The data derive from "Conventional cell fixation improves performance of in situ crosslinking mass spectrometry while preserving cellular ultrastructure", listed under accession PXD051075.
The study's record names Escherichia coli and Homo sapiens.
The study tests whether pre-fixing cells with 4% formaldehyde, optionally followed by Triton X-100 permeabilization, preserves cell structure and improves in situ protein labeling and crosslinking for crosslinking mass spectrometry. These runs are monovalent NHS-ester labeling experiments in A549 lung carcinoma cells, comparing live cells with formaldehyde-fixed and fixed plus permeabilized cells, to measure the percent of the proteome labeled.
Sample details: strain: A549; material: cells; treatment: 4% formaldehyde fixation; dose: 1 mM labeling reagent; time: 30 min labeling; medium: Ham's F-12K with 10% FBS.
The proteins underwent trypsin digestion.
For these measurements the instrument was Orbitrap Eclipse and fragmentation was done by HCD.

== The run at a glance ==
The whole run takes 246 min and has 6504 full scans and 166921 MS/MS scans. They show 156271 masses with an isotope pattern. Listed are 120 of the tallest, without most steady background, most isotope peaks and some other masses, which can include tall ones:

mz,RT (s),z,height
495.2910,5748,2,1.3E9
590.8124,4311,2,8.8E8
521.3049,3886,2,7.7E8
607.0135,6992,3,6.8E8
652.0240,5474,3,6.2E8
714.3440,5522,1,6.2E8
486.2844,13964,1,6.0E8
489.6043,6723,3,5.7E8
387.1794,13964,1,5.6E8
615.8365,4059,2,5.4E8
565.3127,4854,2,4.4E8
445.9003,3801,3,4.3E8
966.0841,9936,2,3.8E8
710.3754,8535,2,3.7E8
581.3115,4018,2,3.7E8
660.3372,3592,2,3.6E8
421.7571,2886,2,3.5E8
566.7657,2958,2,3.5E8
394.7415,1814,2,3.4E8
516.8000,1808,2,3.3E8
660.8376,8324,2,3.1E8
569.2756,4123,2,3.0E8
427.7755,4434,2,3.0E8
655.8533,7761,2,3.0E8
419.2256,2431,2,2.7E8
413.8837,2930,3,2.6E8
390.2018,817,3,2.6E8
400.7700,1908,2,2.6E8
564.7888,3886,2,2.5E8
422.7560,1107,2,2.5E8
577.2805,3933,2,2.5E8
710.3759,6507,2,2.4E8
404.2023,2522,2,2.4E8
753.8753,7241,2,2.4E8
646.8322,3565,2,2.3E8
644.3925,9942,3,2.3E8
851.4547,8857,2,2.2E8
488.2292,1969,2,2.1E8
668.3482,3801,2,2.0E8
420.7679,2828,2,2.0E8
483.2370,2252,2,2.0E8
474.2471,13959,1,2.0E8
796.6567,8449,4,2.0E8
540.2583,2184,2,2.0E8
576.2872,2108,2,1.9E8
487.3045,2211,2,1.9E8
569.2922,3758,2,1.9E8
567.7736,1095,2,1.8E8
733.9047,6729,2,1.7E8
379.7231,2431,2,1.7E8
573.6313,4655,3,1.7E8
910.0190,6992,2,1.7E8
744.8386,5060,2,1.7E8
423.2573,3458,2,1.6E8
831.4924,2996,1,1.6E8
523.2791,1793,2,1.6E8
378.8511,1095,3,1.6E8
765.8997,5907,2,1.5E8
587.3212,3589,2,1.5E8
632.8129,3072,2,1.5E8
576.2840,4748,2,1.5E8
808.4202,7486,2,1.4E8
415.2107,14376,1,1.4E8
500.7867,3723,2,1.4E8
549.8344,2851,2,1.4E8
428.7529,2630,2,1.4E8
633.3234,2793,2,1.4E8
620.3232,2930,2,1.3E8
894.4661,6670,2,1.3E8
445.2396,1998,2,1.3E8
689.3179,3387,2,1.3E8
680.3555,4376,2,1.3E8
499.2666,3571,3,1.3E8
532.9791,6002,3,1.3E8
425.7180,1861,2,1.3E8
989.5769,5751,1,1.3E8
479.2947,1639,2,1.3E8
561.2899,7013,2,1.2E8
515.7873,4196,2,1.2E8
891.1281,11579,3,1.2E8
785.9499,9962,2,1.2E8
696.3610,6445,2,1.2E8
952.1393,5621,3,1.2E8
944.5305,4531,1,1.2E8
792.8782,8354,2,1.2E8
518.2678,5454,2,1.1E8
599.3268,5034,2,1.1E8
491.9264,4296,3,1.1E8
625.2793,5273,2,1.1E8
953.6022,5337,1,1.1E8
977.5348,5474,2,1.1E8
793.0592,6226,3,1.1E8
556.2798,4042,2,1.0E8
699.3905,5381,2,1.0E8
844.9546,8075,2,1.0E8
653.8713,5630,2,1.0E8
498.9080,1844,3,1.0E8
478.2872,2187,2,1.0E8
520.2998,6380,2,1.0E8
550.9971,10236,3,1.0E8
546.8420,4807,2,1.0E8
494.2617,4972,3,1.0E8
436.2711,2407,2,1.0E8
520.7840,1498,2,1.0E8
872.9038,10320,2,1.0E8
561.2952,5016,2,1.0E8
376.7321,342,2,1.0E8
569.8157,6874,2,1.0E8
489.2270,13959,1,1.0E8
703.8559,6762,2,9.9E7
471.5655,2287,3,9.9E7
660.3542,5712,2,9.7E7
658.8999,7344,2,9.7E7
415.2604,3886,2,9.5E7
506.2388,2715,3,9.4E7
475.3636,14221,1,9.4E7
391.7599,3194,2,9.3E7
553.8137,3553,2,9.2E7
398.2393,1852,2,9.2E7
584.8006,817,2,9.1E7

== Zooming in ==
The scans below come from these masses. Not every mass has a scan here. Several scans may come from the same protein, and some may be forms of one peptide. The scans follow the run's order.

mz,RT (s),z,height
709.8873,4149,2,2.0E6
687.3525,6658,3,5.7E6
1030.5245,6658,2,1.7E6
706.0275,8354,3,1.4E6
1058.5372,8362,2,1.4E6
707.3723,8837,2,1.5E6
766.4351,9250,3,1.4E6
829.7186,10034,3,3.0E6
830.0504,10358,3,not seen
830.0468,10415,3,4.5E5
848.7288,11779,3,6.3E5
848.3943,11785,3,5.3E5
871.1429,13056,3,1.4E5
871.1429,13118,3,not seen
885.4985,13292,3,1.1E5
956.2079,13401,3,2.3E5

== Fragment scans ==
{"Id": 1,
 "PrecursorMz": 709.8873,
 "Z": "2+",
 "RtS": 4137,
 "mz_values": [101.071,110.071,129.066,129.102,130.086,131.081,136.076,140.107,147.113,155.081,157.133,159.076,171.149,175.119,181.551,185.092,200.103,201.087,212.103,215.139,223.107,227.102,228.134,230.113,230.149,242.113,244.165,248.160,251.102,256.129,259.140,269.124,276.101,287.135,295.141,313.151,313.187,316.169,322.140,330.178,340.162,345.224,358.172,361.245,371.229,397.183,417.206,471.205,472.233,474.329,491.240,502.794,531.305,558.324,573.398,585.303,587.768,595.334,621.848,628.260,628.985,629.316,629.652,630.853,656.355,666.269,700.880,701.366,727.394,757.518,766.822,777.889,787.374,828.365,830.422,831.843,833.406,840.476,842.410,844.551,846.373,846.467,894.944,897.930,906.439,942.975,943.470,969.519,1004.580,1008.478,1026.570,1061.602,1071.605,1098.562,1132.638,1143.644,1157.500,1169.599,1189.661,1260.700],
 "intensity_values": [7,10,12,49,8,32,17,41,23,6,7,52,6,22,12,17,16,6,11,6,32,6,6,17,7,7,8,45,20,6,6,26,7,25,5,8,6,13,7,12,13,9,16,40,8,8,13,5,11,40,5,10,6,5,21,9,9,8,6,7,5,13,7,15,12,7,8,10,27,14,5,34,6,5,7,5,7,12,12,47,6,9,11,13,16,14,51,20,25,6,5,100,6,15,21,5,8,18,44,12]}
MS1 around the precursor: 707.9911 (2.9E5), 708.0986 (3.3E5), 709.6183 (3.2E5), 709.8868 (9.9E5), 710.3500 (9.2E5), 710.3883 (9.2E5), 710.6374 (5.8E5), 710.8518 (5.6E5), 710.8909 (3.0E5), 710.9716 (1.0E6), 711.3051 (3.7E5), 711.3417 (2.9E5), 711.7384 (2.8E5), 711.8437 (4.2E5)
Labelled peaks:
  147.113 y1 +K
  248.160 y2 +T
  361.245 y3 +L
  474.329 y4 +L
  573.398 y5 +V
  757.518 y6 +K(+56.03)
  844.551 y7 +S
  1004.580 y8 +C(+57.02)
  502.794 y8^2+
  1061.602 y9 +G
  531.305 y9^2+
  1132.638 y10 +A
  1189.661 y11 +G
  595.334 y11^2+
  1260.700 y12 +A
  630.853 y12^2+
  159.076 b2 +SA
  230.113 b3 +A
  287.135 b4 +G
  358.172 b5 +A
  846.373 b9
  129.102 y1-18
  130.086 y1-17
  230.149 y2-18
  621.848 y12-18^2+
  212.103 b3-18
  269.124 b4-18
  340.162 b5-18
  397.183 b6-18
  828.365 b9-18
  131.081 a2
  259.140 a4
  330.178 a5
  700.880 prec-18^2+
  101.071 AG-28 internal
  129.066 AG internal
  200.103 AAG internal
  215.139 LT internal
  371.229 SK(+56.03)V internal
Candidate: SAAGAGC(+57.02)SK(+56.03)VLLTK
Probability correct: 0.90

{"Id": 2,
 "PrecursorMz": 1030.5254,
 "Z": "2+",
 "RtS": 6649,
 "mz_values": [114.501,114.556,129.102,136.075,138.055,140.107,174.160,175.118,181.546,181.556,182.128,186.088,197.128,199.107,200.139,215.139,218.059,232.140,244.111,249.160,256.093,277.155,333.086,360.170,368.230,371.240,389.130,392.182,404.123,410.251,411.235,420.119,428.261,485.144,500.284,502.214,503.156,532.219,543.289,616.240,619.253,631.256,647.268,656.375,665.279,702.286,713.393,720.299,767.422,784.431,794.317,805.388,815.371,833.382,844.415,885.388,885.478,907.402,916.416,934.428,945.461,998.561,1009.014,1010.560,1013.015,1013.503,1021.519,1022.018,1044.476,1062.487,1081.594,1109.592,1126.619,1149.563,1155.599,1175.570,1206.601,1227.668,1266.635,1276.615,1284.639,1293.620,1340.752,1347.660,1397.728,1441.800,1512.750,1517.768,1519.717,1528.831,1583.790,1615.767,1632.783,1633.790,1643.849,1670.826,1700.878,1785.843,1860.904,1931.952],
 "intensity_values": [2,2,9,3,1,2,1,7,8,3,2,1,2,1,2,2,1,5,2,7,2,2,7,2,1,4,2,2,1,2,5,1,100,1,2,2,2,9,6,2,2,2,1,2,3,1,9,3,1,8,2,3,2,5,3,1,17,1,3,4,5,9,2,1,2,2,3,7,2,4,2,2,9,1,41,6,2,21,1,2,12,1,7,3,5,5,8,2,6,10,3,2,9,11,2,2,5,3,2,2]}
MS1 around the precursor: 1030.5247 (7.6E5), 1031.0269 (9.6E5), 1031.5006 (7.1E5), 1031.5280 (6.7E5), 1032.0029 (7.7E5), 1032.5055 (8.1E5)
Labelled peaks:
  175.118 y1 +R
  232.140 y2 +G
  428.261 y4 +PV
  543.289 y5 +D
  656.375 y6 +L
  713.393 y7 +G
  784.431 y8 +A
  885.478 y9 +T
  998.561 y10 +I
  1126.619 y11 +Q
  1227.668 y12 +T
  1340.752 y13 +L
  1441.800 y14 +T
  1528.831 y15 +S
  1643.849 y16 +D
  1700.878 y17 +G
  1860.904 y18 +C(+57.02)
  1931.952 y19 +A
  200.139 b2 +KA
  360.170 b3 +C(+57.02)
  532.219 b5 +GD
  619.253 b6 +S
  720.299 b7 +T
  833.382 b8 +L
  934.428 b9 +T
  1062.487 b10 +Q
  1175.570 b11 +I
  1276.615 b12 +T
  1347.660 b13 +A
  1517.768 b15 +GL
  1632.783 b16 +D
  410.251 y4-18
  411.235 y4-17
  1109.592 y11-17
  182.128 b2-18
  702.286 b7-18
  815.371 b8-18
  916.416 b9-18
  1044.476 b10-18
  1615.767 b16-17
  805.388 a8
  1021.519 prec-18^2+
  1022.018 prec-17^2+
  197.128 PV internal
  215.139 TL internal
  218.059 C(+57.02)G internal
  333.086 C(+57.02)GD internal
  404.123 AC(+57.02)GD internal
  420.119 C(+57.02)GDS internal
  1633.790 b16 13C
Candidate: KAC(+57.02)GDSTLTQITAGLDPVGR
Probability correct: 0.99
Apparently also in the isolation window: YIDSADLEPITSQEEPVR [z=2] - b2 277.155, y3 371.240, b3 392.182, y4 500.284, b6 665.279, y7 844.415, b8 907.402, y8 945.461, y10 1155.599, y11 1284.639, y12 1397.728, y13 1512.750, y14 1583.790, y15 1670.826, y16 1785.843

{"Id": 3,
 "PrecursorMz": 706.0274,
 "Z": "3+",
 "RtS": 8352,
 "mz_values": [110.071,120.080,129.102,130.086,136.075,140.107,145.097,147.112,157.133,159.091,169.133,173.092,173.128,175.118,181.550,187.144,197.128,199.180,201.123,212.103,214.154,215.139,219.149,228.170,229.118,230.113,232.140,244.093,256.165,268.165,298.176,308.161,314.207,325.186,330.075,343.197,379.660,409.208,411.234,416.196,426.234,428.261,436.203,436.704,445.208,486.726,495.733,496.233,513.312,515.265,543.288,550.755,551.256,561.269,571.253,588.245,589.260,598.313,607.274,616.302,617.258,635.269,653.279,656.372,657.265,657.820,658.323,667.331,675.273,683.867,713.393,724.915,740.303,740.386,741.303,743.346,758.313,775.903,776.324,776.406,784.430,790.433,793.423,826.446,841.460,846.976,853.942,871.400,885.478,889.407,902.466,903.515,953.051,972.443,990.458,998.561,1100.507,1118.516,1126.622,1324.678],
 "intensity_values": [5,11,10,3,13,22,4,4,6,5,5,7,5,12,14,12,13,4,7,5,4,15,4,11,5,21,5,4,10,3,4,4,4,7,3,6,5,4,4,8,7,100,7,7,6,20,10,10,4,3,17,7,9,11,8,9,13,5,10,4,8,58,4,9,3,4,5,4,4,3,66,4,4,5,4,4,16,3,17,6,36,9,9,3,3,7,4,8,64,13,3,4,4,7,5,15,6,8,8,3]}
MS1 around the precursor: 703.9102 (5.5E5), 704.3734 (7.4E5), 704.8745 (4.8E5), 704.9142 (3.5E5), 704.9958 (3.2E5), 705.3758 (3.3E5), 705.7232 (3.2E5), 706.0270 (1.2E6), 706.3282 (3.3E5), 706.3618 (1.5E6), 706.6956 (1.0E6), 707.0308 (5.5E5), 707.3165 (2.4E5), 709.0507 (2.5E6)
Compared with scan 2, the neutral mass is about 56.02 Da heavier. The peaks in common include scan 2's y4, y5, y6, y7, y8, y9, y10 and y11. Shifted by that mass: that scan's b2 to 256.165, b3 to 416.196, b5 to 588.245, b6 to 675.273, b7 to 776.324.
Labelled peaks:
  175.118 y1 +R
  232.140 y2 +G
  428.261 y4 +PV
  543.288 y5 +D
  656.372 y6 +L
  713.393 y7 +G
  784.430 y8 +A
  885.478 y9 +T
  998.561 y10 +I
  1126.622 y11 +Q
  256.165 b2 +K(+56.03)A
  416.196 b3 +C(+57.02)
  588.245 b5 +GD
  675.273 b6 +S
  776.324 b7 +T
  889.407 b8 +L
  445.208 b8^2+
  990.458 b9 +T
  495.733 b9^2+
  1118.516 b10 +Q
  616.302 b11^2+ +I
  411.234 y4-17
  657.265 b6-18
  758.313 b7-18
  379.660 b7-18^2+
  871.400 b8-18
  436.203 b8-18^2+
  972.443 b9-18
  486.726 b9-18^2+
  1100.507 b10-18
  550.755 b10-18^2+
  657.820 b12-18^2+
  157.133 a1
  228.170 a2
  145.097 TA-28 internal
  169.133 PV-28 internal
  173.092 TA internal
  187.144 TL-28 internal
  197.128 PV internal
  201.123 LD-28 internal
  212.103 TQ-18 internal
  215.139 TL internal
  229.118 LD internal
  230.113 TQ internal
  325.186 LTQ-18 internal
  343.197 LTQ internal
  436.704 b8-18^2+ 13C
  496.233 b9^2+ 13C
  551.256 b10-18^2+ 13C
  658.323 b12-18^2+ 13C
Candidate: K(+56.03)AC(+57.02)GDSTLTQITAGLDPVGR
Probability correct: 0.50
Lower-ranked matches: (+56.03)-KAC(+57.02)GDSTLTQITAGLDPVGR (0.20); something unlisted (0.30)

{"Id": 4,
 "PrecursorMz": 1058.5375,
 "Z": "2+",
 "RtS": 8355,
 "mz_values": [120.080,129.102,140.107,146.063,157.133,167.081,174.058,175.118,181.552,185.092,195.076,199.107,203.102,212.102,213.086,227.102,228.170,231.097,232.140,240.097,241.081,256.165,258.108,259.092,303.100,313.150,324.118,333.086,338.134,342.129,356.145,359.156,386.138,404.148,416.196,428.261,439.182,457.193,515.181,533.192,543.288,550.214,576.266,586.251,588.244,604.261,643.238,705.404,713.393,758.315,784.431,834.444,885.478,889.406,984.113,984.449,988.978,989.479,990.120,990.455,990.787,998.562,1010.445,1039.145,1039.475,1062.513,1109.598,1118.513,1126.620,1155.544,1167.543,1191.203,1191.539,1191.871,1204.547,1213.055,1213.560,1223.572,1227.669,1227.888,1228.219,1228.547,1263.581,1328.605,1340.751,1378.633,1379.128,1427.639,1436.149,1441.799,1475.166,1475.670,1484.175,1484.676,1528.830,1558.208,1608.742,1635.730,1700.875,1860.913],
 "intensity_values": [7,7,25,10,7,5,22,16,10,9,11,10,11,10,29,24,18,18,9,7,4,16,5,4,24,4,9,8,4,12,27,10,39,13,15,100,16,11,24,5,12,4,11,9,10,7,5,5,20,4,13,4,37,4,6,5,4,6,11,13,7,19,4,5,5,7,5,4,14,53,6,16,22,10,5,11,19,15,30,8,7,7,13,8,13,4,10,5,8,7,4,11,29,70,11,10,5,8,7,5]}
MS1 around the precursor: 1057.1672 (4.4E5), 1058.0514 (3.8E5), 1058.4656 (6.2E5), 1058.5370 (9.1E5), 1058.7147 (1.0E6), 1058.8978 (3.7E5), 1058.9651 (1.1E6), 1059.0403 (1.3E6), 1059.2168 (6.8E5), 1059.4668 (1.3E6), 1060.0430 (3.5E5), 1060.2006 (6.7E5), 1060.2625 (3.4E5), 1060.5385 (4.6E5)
Compared with scan 2, the neutral mass is about 56.02 Da heavier. Shared peaks include scan 2's y10, y11, y12, y13, y14, y15, y17 and y18. Shifted by that mass: that scan's b2 to 256.165, b3 to 416.196, b5 to 588.244, b8 to 889.406, b9 to 990.455.
Labelled peaks:
  175.118 y1 +R
  232.140 y2 +G
  428.261 y4 +PV
  543.288 y5 +D
  713.393 y7 +GL
  784.431 y8 +A
  885.478 y9 +T
  998.562 y10 +I
  1126.620 y11 +Q
  1227.669 y12 +T
  1340.751 y13 +L
  1441.799 y14 +T
  1528.830 y15 +S
  1700.875 y17 +GD
  1860.913 y18 +C(+57.02)
  256.165 b2 +K(+56.03)A
  416.196 b3 +C(+57.02)
  588.244 b5 +GD
  889.406 b8 +STL
  990.455 b9 +T
  1118.513 b10 +Q
  1109.598 y11-17
  758.315 b7-18
  157.133 a1
  228.170 a2
  333.086 C(+57.02)GD internal
Candidate: K(+56.03)AC(+57.02)GDSTLTQITAGLDPVGR
Probability correct: 0.80
Lower-ranked matches: (+56.03)-KAC(+57.02)GDSTLTQITAGLDPVGR (0.05)

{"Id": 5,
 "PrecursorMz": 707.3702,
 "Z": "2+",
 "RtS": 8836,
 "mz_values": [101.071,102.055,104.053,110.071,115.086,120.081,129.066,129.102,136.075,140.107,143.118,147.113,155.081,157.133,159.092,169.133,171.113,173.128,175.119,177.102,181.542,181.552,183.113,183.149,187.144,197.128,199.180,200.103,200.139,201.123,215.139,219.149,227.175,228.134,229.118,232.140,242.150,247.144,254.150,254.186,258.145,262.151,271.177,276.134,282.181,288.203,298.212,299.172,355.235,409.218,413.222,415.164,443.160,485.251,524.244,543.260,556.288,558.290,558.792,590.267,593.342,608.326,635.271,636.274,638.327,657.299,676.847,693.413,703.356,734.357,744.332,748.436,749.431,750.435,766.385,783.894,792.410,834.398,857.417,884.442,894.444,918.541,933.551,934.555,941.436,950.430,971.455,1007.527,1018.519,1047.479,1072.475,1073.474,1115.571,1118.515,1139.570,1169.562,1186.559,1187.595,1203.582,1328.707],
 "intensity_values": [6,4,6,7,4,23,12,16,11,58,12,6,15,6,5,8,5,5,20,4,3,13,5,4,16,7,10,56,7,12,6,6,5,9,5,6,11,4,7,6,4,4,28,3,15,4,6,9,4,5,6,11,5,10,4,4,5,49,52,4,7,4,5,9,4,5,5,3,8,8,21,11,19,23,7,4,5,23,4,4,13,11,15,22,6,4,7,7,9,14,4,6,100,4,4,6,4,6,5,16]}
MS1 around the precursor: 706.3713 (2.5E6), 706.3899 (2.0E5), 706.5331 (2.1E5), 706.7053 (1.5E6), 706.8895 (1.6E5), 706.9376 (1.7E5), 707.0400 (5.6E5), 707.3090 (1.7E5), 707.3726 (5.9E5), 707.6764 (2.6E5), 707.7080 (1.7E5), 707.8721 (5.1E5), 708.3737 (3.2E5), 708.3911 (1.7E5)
Labelled peaks:
  175.119 y1 +R
  262.151 y2 +S
  409.218 y3 +F
  556.288 y4 +F
  703.356 y5 +F
  834.398 y6 +M
  1018.519 y7 +K(+56.03)
  1115.571 y8 +P
  558.290 y8^2+
  129.066 b2 +AG
  200.103 b3 +A
  299.172 b4 +V
  101.071 a2
  271.177 a4
  228.134 GAV internal
  413.222 PK(+56.03)M internal
  104.053 M immonium
  120.081 F immonium
  558.792 y8^2+ 13C
Candidate: AGAVPK(+56.03)MFFFSR
Probability correct: 0.90

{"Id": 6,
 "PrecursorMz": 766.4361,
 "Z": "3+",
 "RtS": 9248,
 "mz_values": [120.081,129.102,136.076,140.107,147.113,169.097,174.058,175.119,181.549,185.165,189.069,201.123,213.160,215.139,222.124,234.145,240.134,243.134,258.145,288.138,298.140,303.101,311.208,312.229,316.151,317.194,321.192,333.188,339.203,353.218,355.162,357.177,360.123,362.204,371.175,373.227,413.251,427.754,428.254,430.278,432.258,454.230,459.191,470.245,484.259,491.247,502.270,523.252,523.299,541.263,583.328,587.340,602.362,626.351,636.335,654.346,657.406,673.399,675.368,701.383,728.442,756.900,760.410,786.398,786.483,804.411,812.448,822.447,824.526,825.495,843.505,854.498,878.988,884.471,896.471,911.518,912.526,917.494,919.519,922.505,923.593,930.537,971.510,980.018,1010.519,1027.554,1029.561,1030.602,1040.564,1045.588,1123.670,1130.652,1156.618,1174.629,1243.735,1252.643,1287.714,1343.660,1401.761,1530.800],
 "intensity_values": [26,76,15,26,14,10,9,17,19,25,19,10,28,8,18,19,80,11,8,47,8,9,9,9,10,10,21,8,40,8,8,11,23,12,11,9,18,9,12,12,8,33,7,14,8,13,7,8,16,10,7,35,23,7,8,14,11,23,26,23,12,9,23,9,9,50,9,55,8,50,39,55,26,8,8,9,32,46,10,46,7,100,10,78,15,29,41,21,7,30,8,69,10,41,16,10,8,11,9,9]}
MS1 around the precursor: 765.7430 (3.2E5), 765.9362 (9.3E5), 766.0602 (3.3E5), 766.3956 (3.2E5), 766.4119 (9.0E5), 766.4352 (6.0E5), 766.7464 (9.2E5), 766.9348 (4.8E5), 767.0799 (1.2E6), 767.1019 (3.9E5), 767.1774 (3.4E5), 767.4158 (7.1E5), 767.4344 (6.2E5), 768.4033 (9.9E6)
Labelled peaks:
  175.119 y1 +R
  317.194 y3 +AA
  430.278 y4 +I
  657.406 y6 +NL
  728.442 y7 +A
  825.495 y8 +P
  413.251 y8^2+
  912.526 y9 +S
  1027.554 y10 +D
  1174.629 y11 +F
  213.160 b2 +VL
  312.229 b3 +V
  824.526 b8
  923.593 b9 +V
  1123.670 b11 +AE
  1010.519 y10-17
  1156.618 y11-18
  185.165 a2
  120.081 F immonium
Candidate: VLVLDKGVVAEFDSPANLIAAR
Probability correct: 0.99
Apparently also in the isolation window: MGVITVSGLAGLVSAR [z=2] - b2 189.069, b3 288.138, y3 333.188, y4 432.258, b5 502.270, y6 602.362, y7 673.399, y8 786.483, y9 843.505, y10 930.537, y12 1130.652, y13 1243.735

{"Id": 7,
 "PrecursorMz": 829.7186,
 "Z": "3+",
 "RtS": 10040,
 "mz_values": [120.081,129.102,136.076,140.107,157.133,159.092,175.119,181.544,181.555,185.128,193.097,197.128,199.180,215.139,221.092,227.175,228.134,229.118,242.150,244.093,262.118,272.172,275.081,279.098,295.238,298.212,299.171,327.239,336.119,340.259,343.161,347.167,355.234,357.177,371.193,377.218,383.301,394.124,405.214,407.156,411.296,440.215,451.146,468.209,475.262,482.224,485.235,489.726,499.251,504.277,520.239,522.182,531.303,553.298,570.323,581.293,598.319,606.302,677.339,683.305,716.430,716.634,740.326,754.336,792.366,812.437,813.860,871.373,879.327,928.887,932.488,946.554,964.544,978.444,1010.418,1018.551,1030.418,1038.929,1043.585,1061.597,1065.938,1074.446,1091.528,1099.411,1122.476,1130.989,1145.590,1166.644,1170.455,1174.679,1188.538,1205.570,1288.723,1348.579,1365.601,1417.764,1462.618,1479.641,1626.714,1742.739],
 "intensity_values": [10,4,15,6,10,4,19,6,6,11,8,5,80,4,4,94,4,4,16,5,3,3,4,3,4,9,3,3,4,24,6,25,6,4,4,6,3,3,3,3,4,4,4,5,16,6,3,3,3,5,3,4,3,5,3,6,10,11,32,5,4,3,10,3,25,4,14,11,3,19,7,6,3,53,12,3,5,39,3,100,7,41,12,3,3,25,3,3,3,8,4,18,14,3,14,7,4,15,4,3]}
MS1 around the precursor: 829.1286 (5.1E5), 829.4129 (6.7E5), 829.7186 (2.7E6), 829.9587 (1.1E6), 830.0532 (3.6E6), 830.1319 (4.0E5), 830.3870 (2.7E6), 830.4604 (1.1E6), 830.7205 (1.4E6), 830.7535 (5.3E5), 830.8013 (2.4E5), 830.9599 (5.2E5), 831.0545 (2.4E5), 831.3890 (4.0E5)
Labelled peaks:
  175.119 y1 +R
  347.167 y3 +GD
  475.262 y4 +K
  606.302 y5 +M
  677.339 y6 +A
  792.366 y7 +D
  978.444 y8 +W
  489.726 y8^2+
  1091.528 y9 +I
  1205.570 y10 +N
  1365.601 y11 +C(+57.02)
  683.305 y11^2+
  1479.641 y12 +N
  740.326 y12^2+
  1626.714 y13 +F
  813.860 y13^2+
  871.373 y14^2+ +D
  928.887 y15^2+ +D
  1010.418 y16^2+ +Y
  1038.929 y17^2+ +G
  1074.446 y18^2+ +A
  716.634 y18^3+
  1130.989 y19^2+ +L
  227.175 b2 +LL
  340.259 b3 +L
  411.296 b4 +A
  1188.538 y10-17
  1348.579 y11-17
  1462.618 y12-17
  1030.418 y17-17^2+
  1065.938 y18-17^2+
  1122.476 y19-17^2+
  199.180 a2
  383.301 a4
  157.133 LA-28 internal
  185.128 LA internal
  193.097 GY-28 internal
  221.092 GY internal
  228.134 NI internal
  262.118 FN internal
  275.081 NC(+57.02) internal
  279.098 YD internal
  298.212 LLA internal
  336.119 GYD internal
  355.234 LLAG internal
  394.124 YDD internal
  405.214 LAGY internal
  407.156 AGYD internal
  451.146 GYDD internal
  120.081 F immonium
  136.076 Y immonium
  159.092 W immonium
Candidate: LLLAGYDDFNC(+57.02)NIWDAMKGDR
Probability correct: 0.99
Apparently also in the isolation window: AAVENLPTFLVELSR [z=2] - b3 242.150, b4 371.193, b5 485.235, y4 504.277, b6 598.319, y6 716.430, y8 964.544, y9 1061.597, y10 1174.679, y11 1288.723, y12 1417.764

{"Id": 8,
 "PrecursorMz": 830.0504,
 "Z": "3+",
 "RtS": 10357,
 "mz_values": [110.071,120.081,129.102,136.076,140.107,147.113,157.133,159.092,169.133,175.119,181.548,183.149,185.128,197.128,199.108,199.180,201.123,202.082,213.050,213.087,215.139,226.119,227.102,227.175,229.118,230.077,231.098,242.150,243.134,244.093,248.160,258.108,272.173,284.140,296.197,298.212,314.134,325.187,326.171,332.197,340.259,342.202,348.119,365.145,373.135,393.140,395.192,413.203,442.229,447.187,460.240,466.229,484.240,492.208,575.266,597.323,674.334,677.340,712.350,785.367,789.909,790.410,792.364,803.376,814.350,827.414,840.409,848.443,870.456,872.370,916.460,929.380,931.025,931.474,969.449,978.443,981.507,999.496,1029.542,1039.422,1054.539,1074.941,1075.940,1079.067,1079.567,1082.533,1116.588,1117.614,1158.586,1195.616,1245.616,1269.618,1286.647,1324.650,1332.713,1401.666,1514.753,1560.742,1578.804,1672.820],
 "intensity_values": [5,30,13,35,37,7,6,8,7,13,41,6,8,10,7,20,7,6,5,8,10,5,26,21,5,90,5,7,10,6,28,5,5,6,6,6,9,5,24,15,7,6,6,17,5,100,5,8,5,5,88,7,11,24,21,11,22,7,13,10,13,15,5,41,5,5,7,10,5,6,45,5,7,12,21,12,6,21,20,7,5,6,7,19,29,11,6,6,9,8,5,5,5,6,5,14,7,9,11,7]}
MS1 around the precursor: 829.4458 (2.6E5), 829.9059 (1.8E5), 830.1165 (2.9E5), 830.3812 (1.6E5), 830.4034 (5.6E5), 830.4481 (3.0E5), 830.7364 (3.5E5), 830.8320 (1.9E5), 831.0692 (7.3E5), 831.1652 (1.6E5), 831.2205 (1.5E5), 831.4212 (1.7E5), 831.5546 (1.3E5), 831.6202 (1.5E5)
Labelled peaks:
  175.119 y1 +R
  677.340 y6
  792.364 y7 +D
  978.443 y8 +W
  814.350 y13^2+
  929.380 y15^2+ +DD
  1039.422 y17^2+ +GY
  1074.941 y18^2+ +A
  227.175 b2 +LL
  340.259 b3 +L
  199.180 a2
  120.081 F immonium
  136.076 Y immonium
  159.092 W immonium
Candidate: LLLAGYDDFN(+0.98)C(+57.02)NIWDAMKGDR
Probability correct: 0.50
Lower-ranked matches: LLLAGYDDFNC(+57.02)N(+0.98)IWDAMKGDR (0.40); something unlisted (0.10)

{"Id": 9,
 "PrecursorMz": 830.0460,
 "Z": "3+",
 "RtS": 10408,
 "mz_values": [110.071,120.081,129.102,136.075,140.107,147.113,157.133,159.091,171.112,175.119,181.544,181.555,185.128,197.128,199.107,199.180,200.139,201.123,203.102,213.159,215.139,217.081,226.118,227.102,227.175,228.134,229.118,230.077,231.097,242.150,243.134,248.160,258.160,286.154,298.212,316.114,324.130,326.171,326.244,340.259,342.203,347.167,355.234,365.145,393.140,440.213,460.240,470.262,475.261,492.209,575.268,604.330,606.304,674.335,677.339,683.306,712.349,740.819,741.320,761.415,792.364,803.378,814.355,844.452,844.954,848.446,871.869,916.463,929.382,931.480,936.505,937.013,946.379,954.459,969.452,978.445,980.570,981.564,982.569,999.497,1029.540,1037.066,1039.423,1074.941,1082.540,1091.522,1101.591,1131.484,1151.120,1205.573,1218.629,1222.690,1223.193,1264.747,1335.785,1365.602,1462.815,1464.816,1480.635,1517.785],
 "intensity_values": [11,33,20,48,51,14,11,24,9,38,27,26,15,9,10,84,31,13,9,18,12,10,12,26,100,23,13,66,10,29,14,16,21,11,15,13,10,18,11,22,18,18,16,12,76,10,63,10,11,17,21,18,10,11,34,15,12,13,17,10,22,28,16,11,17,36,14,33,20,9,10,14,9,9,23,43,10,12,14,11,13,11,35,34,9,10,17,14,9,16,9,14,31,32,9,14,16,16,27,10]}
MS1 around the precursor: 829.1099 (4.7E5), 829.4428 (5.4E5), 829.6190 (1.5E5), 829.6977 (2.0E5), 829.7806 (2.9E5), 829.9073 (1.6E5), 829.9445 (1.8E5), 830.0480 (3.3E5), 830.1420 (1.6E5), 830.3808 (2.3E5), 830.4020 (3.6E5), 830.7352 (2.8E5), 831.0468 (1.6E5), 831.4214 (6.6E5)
Compared with scan 7, the neutral mass is about 0.98 Da heavier. Shared peaks include scan 7's y5, y6, y7, y8, y9, y10, y11 and y11^2+. Shifted by that mass, divided by the ion's charge: that scan's y12 to 1480.635, y12^2+ to 740.819, y13^2+ to 814.355, y14^2+ to 871.869, y15^2+ to 929.382.
Labelled peaks:
  175.119 y1 +R
  347.167 y3 +GD
  475.261 y4 +K
  606.304 y5 +M
  677.339 y6 +A
  792.364 y7 +D
  978.445 y8 +W
  1091.522 y9 +I
  1205.573 y10 +N
  1365.602 y11 +C(+57.02)
  683.306 y11^2+
  1480.635 y12 +N(+0.98)
  740.819 y12^2+
  814.355 y13^2+ +F
  871.869 y14^2+ +D
  929.382 y15^2+ +D
  1039.423 y17^2+ +GY
  1074.941 y18^2+ +A
  1131.484 y19^2+ +L
  227.175 b2 +LL
  340.259 b3 +L
  199.180 a2
  242.150 LAG internal
  298.212 LLA internal
  355.234 LLAG internal
  120.081 F immonium
  136.075 Y immonium
  159.091 W immonium
  741.320 y12^2+ 13C
Candidate: LLLAGYDDFN(+0.98)C(+57.02)NIWDAMKGDR
Probability correct: 0.99

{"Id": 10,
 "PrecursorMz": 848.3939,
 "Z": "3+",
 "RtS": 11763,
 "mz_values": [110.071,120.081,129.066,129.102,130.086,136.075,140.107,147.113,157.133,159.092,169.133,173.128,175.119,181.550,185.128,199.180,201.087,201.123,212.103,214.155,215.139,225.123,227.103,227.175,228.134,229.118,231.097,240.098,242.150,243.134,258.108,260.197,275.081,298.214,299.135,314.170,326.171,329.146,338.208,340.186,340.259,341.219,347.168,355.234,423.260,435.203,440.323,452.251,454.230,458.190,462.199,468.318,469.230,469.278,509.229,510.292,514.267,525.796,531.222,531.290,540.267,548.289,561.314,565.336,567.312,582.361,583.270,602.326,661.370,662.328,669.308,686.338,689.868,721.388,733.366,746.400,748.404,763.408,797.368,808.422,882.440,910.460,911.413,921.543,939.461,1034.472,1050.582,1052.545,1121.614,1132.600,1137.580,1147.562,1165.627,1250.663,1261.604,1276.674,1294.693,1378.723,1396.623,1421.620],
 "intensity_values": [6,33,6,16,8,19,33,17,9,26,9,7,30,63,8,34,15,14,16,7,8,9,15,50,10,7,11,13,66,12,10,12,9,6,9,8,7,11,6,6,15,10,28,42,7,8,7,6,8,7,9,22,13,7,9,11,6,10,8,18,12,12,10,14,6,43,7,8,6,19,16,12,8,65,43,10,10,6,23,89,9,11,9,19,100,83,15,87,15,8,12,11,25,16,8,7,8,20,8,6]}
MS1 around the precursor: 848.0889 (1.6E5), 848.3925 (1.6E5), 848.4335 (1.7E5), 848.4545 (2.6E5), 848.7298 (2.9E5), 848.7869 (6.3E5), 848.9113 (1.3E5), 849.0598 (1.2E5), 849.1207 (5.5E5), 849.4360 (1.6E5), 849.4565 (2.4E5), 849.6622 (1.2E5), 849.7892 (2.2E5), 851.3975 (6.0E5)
Relative to scan 7, the neutral mass is about 56.03 Da heavier. The peaks in common include that scan's b2, b3, y1 and y3. Shifted by that mass: scan 7's y4 to 531.290, y5 to 662.328, y6 to 733.366, y8 to 1034.472, y9 to 1147.562.
Labelled peaks:
  175.119 y1 +R
  347.168 y3 +GD
  531.290 y4 +K(+56.03)
  662.328 y5 +M
  733.366 y6 +A
  1034.472 y8 +WD
  1147.562 y9 +I
  1261.604 y10 +N
  1421.620 y11 +C(+57.02)
  227.175 b2 +LL
  340.259 b3 +L
  468.318 b5 +AG
  1396.623 b12
  514.267 y4-17
  509.229 y8-17^2+
  199.180 a2
  440.323 a5
  242.150 LAG internal
  298.214 LLA internal
  355.234 LLAG internal
  120.081 F immonium
  136.075 Y immonium
  159.092 W immonium
Candidate: LLLAGYDDFNC(+57.02)NIWDAMK(+56.03)GDR
Probability correct: 0.90

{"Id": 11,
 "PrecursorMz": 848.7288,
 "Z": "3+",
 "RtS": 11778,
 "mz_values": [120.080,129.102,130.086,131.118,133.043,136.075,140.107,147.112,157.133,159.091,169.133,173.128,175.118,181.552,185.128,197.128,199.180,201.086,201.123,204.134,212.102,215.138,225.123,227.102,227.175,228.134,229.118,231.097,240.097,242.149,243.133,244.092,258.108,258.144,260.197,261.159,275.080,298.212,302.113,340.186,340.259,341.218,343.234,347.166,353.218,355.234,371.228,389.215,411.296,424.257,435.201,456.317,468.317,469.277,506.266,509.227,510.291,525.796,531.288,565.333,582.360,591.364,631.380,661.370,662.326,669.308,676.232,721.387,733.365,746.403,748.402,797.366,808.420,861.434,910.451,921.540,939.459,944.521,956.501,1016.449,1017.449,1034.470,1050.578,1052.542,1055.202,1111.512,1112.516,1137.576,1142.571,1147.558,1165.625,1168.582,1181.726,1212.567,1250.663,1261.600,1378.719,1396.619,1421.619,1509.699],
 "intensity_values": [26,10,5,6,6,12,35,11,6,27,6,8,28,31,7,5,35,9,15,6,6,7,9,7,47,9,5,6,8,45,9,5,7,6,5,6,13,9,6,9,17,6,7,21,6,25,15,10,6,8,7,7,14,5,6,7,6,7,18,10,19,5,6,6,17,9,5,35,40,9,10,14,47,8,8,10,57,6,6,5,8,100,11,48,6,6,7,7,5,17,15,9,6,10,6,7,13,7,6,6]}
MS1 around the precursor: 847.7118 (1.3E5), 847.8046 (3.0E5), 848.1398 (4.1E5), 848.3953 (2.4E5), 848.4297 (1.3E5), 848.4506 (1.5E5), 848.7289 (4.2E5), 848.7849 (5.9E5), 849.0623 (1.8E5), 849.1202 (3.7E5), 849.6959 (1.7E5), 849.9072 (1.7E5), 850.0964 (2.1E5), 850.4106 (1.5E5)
Labelled peaks:
  175.118 y1 +R
  347.166 y3 +GD
  531.288 y4 +K(+56.03)
  662.326 y5 +M
  733.365 y6 +A
  1034.470 y8 +WD
  1147.558 y9 +I
  1261.600 y10 +N
  1421.619 y11 +C(+57.02)
  227.175 b2 +LL
  340.259 b3 +L
  411.296 b4 +A
  468.317 b5 +G
  631.380 b6 +Y
  746.403 b7 +D
  861.434 b8 +D
  1396.619 b12
  1509.699 b13 +I
  1017.449 y8-17
  509.227 y8-17^2+
  199.180 a2
  242.149 LAG internal
  298.212 LLA internal
  355.234 LLAG internal
  120.080 F immonium
  133.043 C(cam) immonium
  136.075 Y immonium
  159.091 W immonium
Candidate: LLLAGYDDFNC(+57.02)NIWDAMK(+56.03)GDR selected as M+1
Probability correct: 0.90

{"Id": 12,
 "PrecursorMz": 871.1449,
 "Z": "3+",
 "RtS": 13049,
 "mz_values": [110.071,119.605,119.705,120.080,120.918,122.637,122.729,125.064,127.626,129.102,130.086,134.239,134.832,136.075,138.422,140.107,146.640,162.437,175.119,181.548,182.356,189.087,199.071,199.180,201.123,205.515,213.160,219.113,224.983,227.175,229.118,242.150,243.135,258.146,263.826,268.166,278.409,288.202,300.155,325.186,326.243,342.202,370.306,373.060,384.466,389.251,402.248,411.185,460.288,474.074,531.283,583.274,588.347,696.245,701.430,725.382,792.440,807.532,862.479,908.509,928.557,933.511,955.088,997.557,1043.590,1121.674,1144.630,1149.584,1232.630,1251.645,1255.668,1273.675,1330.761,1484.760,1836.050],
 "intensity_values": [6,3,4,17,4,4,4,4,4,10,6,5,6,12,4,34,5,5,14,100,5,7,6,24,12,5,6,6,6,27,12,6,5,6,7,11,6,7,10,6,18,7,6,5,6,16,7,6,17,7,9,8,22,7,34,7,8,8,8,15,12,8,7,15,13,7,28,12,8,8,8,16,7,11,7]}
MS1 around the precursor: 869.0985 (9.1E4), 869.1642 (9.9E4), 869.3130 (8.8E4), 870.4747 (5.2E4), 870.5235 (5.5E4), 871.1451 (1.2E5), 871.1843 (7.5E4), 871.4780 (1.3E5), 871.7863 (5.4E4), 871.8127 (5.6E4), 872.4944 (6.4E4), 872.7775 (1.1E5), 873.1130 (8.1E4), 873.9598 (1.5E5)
Labelled peaks:
  175.119 y1 +R
  288.202 y2 +I
  389.251 y3 +T
  460.288 y4 +A
  588.347 y5 +Q
  701.430 y6 +I
  928.557 y8 +NL
  1043.590 y9 +D
  1144.630 y10 +T
  1273.675 y11 +E
  227.175 b2 +IL
  326.243 b3 +V
  997.557 b10
  1255.668 y11-18
  1484.760 y13-17
  908.509 b9-18
  199.180 a2
  300.155 AID internal
  342.202 IDL internal
Candidate: ILVLDEATAAIDLETDNLIQATIR
Probability correct: 0.99

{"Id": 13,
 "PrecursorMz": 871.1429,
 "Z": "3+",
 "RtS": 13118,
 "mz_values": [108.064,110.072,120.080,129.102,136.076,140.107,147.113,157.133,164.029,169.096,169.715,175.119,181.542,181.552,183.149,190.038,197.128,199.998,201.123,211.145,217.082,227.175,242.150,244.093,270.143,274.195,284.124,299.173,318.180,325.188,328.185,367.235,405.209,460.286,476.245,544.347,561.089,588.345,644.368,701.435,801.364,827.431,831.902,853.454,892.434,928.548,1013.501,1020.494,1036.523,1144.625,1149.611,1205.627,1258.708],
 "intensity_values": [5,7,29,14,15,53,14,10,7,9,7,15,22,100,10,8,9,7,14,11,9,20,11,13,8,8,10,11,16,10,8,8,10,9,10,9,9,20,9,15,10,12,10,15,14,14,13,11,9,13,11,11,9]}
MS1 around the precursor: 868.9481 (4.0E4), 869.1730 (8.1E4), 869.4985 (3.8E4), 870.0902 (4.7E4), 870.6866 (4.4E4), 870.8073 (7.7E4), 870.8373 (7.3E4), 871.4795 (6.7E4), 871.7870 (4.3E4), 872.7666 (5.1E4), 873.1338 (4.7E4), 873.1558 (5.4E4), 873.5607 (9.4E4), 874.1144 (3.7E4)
The same precursor as scan 12. The peaks in common include that scan's b2, y1, y4, y5, y6, y8 and y10.
Labelled peaks:
  175.119 y1 +R
  460.286 y4 +ATI
  588.345 y5 +Q
  701.435 y6 +I
  928.548 y8 +NL
  1144.625 y10 +TD
  227.175 b2 +IL
Candidate: ILVLDEATAAIDLETDNLIQATIR
Probability correct: 0.90

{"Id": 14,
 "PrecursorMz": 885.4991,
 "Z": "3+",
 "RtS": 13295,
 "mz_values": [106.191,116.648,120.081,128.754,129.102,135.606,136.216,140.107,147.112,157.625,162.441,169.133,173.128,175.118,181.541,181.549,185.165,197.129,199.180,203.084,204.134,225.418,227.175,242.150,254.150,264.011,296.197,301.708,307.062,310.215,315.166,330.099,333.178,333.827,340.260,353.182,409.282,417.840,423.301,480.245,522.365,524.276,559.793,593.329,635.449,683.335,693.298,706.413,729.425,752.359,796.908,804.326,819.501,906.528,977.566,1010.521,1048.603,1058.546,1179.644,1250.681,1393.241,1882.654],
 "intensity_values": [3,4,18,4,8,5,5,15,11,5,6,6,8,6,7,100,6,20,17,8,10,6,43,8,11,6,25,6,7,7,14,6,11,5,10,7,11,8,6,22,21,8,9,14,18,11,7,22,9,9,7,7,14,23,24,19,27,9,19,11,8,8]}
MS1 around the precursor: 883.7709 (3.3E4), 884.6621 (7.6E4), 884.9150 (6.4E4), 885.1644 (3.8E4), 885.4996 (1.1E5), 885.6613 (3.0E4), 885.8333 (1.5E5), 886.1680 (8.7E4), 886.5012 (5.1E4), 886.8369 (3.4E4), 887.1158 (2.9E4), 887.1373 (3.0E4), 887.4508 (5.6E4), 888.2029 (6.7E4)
Labelled peaks:
  147.112 y1 +K
  204.134 y2 +G
  333.178 y3 +E
  480.245 y4 +F
  593.329 y5 +L
  706.413 y6 +L
  819.501 y7 +I
  906.528 y8 +S
  977.566 y9 +A
  1048.603 y10 +A
  1179.644 y11 +M
  1250.681 y12 +A
  1010.521 y20^2+
  227.175 b2 +LL
  340.260 b3 +I
  635.449 b6 +PVV
  129.102 y1-18
  315.166 y3-18
  199.180 a2
  169.133 PV-28 internal
  197.129 PV internal
  203.084 AM internal
  254.150 VPG internal
  296.197 PVV internal
  310.215 IPV internal
  409.282 IPVV internal
  120.081 F immonium
Candidate: LLIPVVPGVDSLNSAMAASILLFEGK
Probability correct: 0.99

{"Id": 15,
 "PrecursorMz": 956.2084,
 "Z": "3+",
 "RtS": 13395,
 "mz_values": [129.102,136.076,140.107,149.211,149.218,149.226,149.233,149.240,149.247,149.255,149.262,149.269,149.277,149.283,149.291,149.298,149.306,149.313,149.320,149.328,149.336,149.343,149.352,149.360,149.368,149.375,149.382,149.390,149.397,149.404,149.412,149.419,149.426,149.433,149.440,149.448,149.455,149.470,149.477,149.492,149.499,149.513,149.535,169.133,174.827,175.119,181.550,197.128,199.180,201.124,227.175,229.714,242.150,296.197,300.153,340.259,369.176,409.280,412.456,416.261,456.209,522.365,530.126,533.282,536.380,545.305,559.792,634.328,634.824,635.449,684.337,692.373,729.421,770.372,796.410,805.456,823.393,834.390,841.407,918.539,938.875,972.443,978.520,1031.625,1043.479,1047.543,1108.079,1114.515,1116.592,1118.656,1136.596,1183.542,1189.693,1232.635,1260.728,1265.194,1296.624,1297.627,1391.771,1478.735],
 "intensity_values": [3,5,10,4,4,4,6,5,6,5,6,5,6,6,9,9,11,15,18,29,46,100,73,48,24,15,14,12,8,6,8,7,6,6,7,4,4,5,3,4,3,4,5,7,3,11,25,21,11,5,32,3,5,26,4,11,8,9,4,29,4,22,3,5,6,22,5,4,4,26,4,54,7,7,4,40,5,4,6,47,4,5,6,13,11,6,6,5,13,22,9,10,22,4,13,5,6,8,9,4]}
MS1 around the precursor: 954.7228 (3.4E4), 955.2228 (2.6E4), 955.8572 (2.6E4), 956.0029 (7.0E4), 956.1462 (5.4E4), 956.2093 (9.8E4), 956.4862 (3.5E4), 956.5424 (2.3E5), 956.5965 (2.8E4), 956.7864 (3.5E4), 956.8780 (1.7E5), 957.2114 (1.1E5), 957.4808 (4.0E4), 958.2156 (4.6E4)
Against scan 14, this peptide measures about 212.13 Da heavier. Recurring here: scan 14's b2, b3 and b6. Shifted by that mass: that scan's y2 to 416.261 (y3 here), y3 to 545.305 (y4 here), y4 to 692.373 (y5 here), y5 to 805.456 (y6 here), y6 to 918.539 (y7 here).
Labelled peaks:
  175.119 y1 +R
  416.261 y3 +GK(+56.03)
  545.305 y4 +E
  692.373 y5 +F
  805.456 y6 +L
  918.539 y7 +L
  1031.625 y8 +I
  1118.656 y9 +S
  1189.693 y10 +A
  1260.728 y11 +A
  1391.771 y12 +M
  1116.592 y21^2+
  227.175 b2 +LL
  340.259 b3 +I
  536.380 b5 +PV
  635.449 b6 +V
  1108.079 y21-17^2+
  199.180 a2
  296.197 PVV internal
  369.176 PGVD internal
  409.280 IPVV internal
  456.209 PGVDS internal
Candidate: LLIPVVPGVDSLNSAMAASILLFEGK(+56.03)R
Probability correct: 0.90

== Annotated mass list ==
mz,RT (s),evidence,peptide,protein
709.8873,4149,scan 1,SAAGAGC(+57.02)SK(+56.03)VLLTK,MRM3
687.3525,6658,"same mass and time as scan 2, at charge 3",KAC(+57.02)GDSTLTQITAGLDPVGR,GNB2
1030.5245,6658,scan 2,KAC(+57.02)GDSTLTQITAGLDPVGR,GNB2
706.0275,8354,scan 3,K(+56.03)AC(+57.02)GDSTLTQITAGLDPVGR (uncertain),"GNB2, if the peptide is right"
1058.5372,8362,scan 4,K(+56.03)AC(+57.02)GDSTLTQITAGLDPVGR (site uncertain),GNB2
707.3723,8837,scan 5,AGAVPK(+56.03)MFFFSR,MRM3
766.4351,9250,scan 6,VLVLDKGVVAEFDSPANLIAAR,ABCC3
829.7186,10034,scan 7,LLLAGYDDFNC(+57.02)NIWDAMKGDR,GNB2
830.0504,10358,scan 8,LLLAGYDDFN(+0.98)C(+57.02)NIWDAMKGDR (site uncertain),GNB2
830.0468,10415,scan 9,LLLAGYDDFN(+0.98)C(+57.02)NIWDAMKGDR,GNB2
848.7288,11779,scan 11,LLLAGYDDFNC(+57.02)NIWDAMK(+56.03)GDR selected as M+1,GNB2
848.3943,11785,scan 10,LLLAGYDDFNC(+57.02)NIWDAMK(+56.03)GDR,GNB2
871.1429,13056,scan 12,ILVLDEATAAIDLETDNLIQATIR,ABCC3
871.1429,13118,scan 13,ILVLDEATAAIDLETDNLIQATIR,ABCC3
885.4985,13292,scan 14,LLIPVVPGVDSLNSAMAASILLFEGK,MRM3
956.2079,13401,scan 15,LLIPVVPGVDSLNSAMAASILLFEGK(+56.03)R,MRM3

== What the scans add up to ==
- Scans 1, 5, 14 and 15: 4 peptides of rRNA methyltransferase 3, mitochondrial (MRM3, Q9HC36). These scans cover residues 137-148, 229-242 and 378-404 of its 420 residues.
- Scans 2, 4, 7, 8, 9, 10 and 11: 2 peptides of Guanine nucleotide-binding protein G(I)/G(S)/G(T) subunit beta-2 (GNB2, P62879). These scans cover residues 23-42 and 284-304 of its 340 residues. Scan 3 may belong here too.
- Scans 6, 12 and 13: 2 peptides of ATP-binding cassette sub-family C member 3 (ABCC3, O15438). These scans cover residues 1446-1469 and 1493-1514 of its 1527 residues.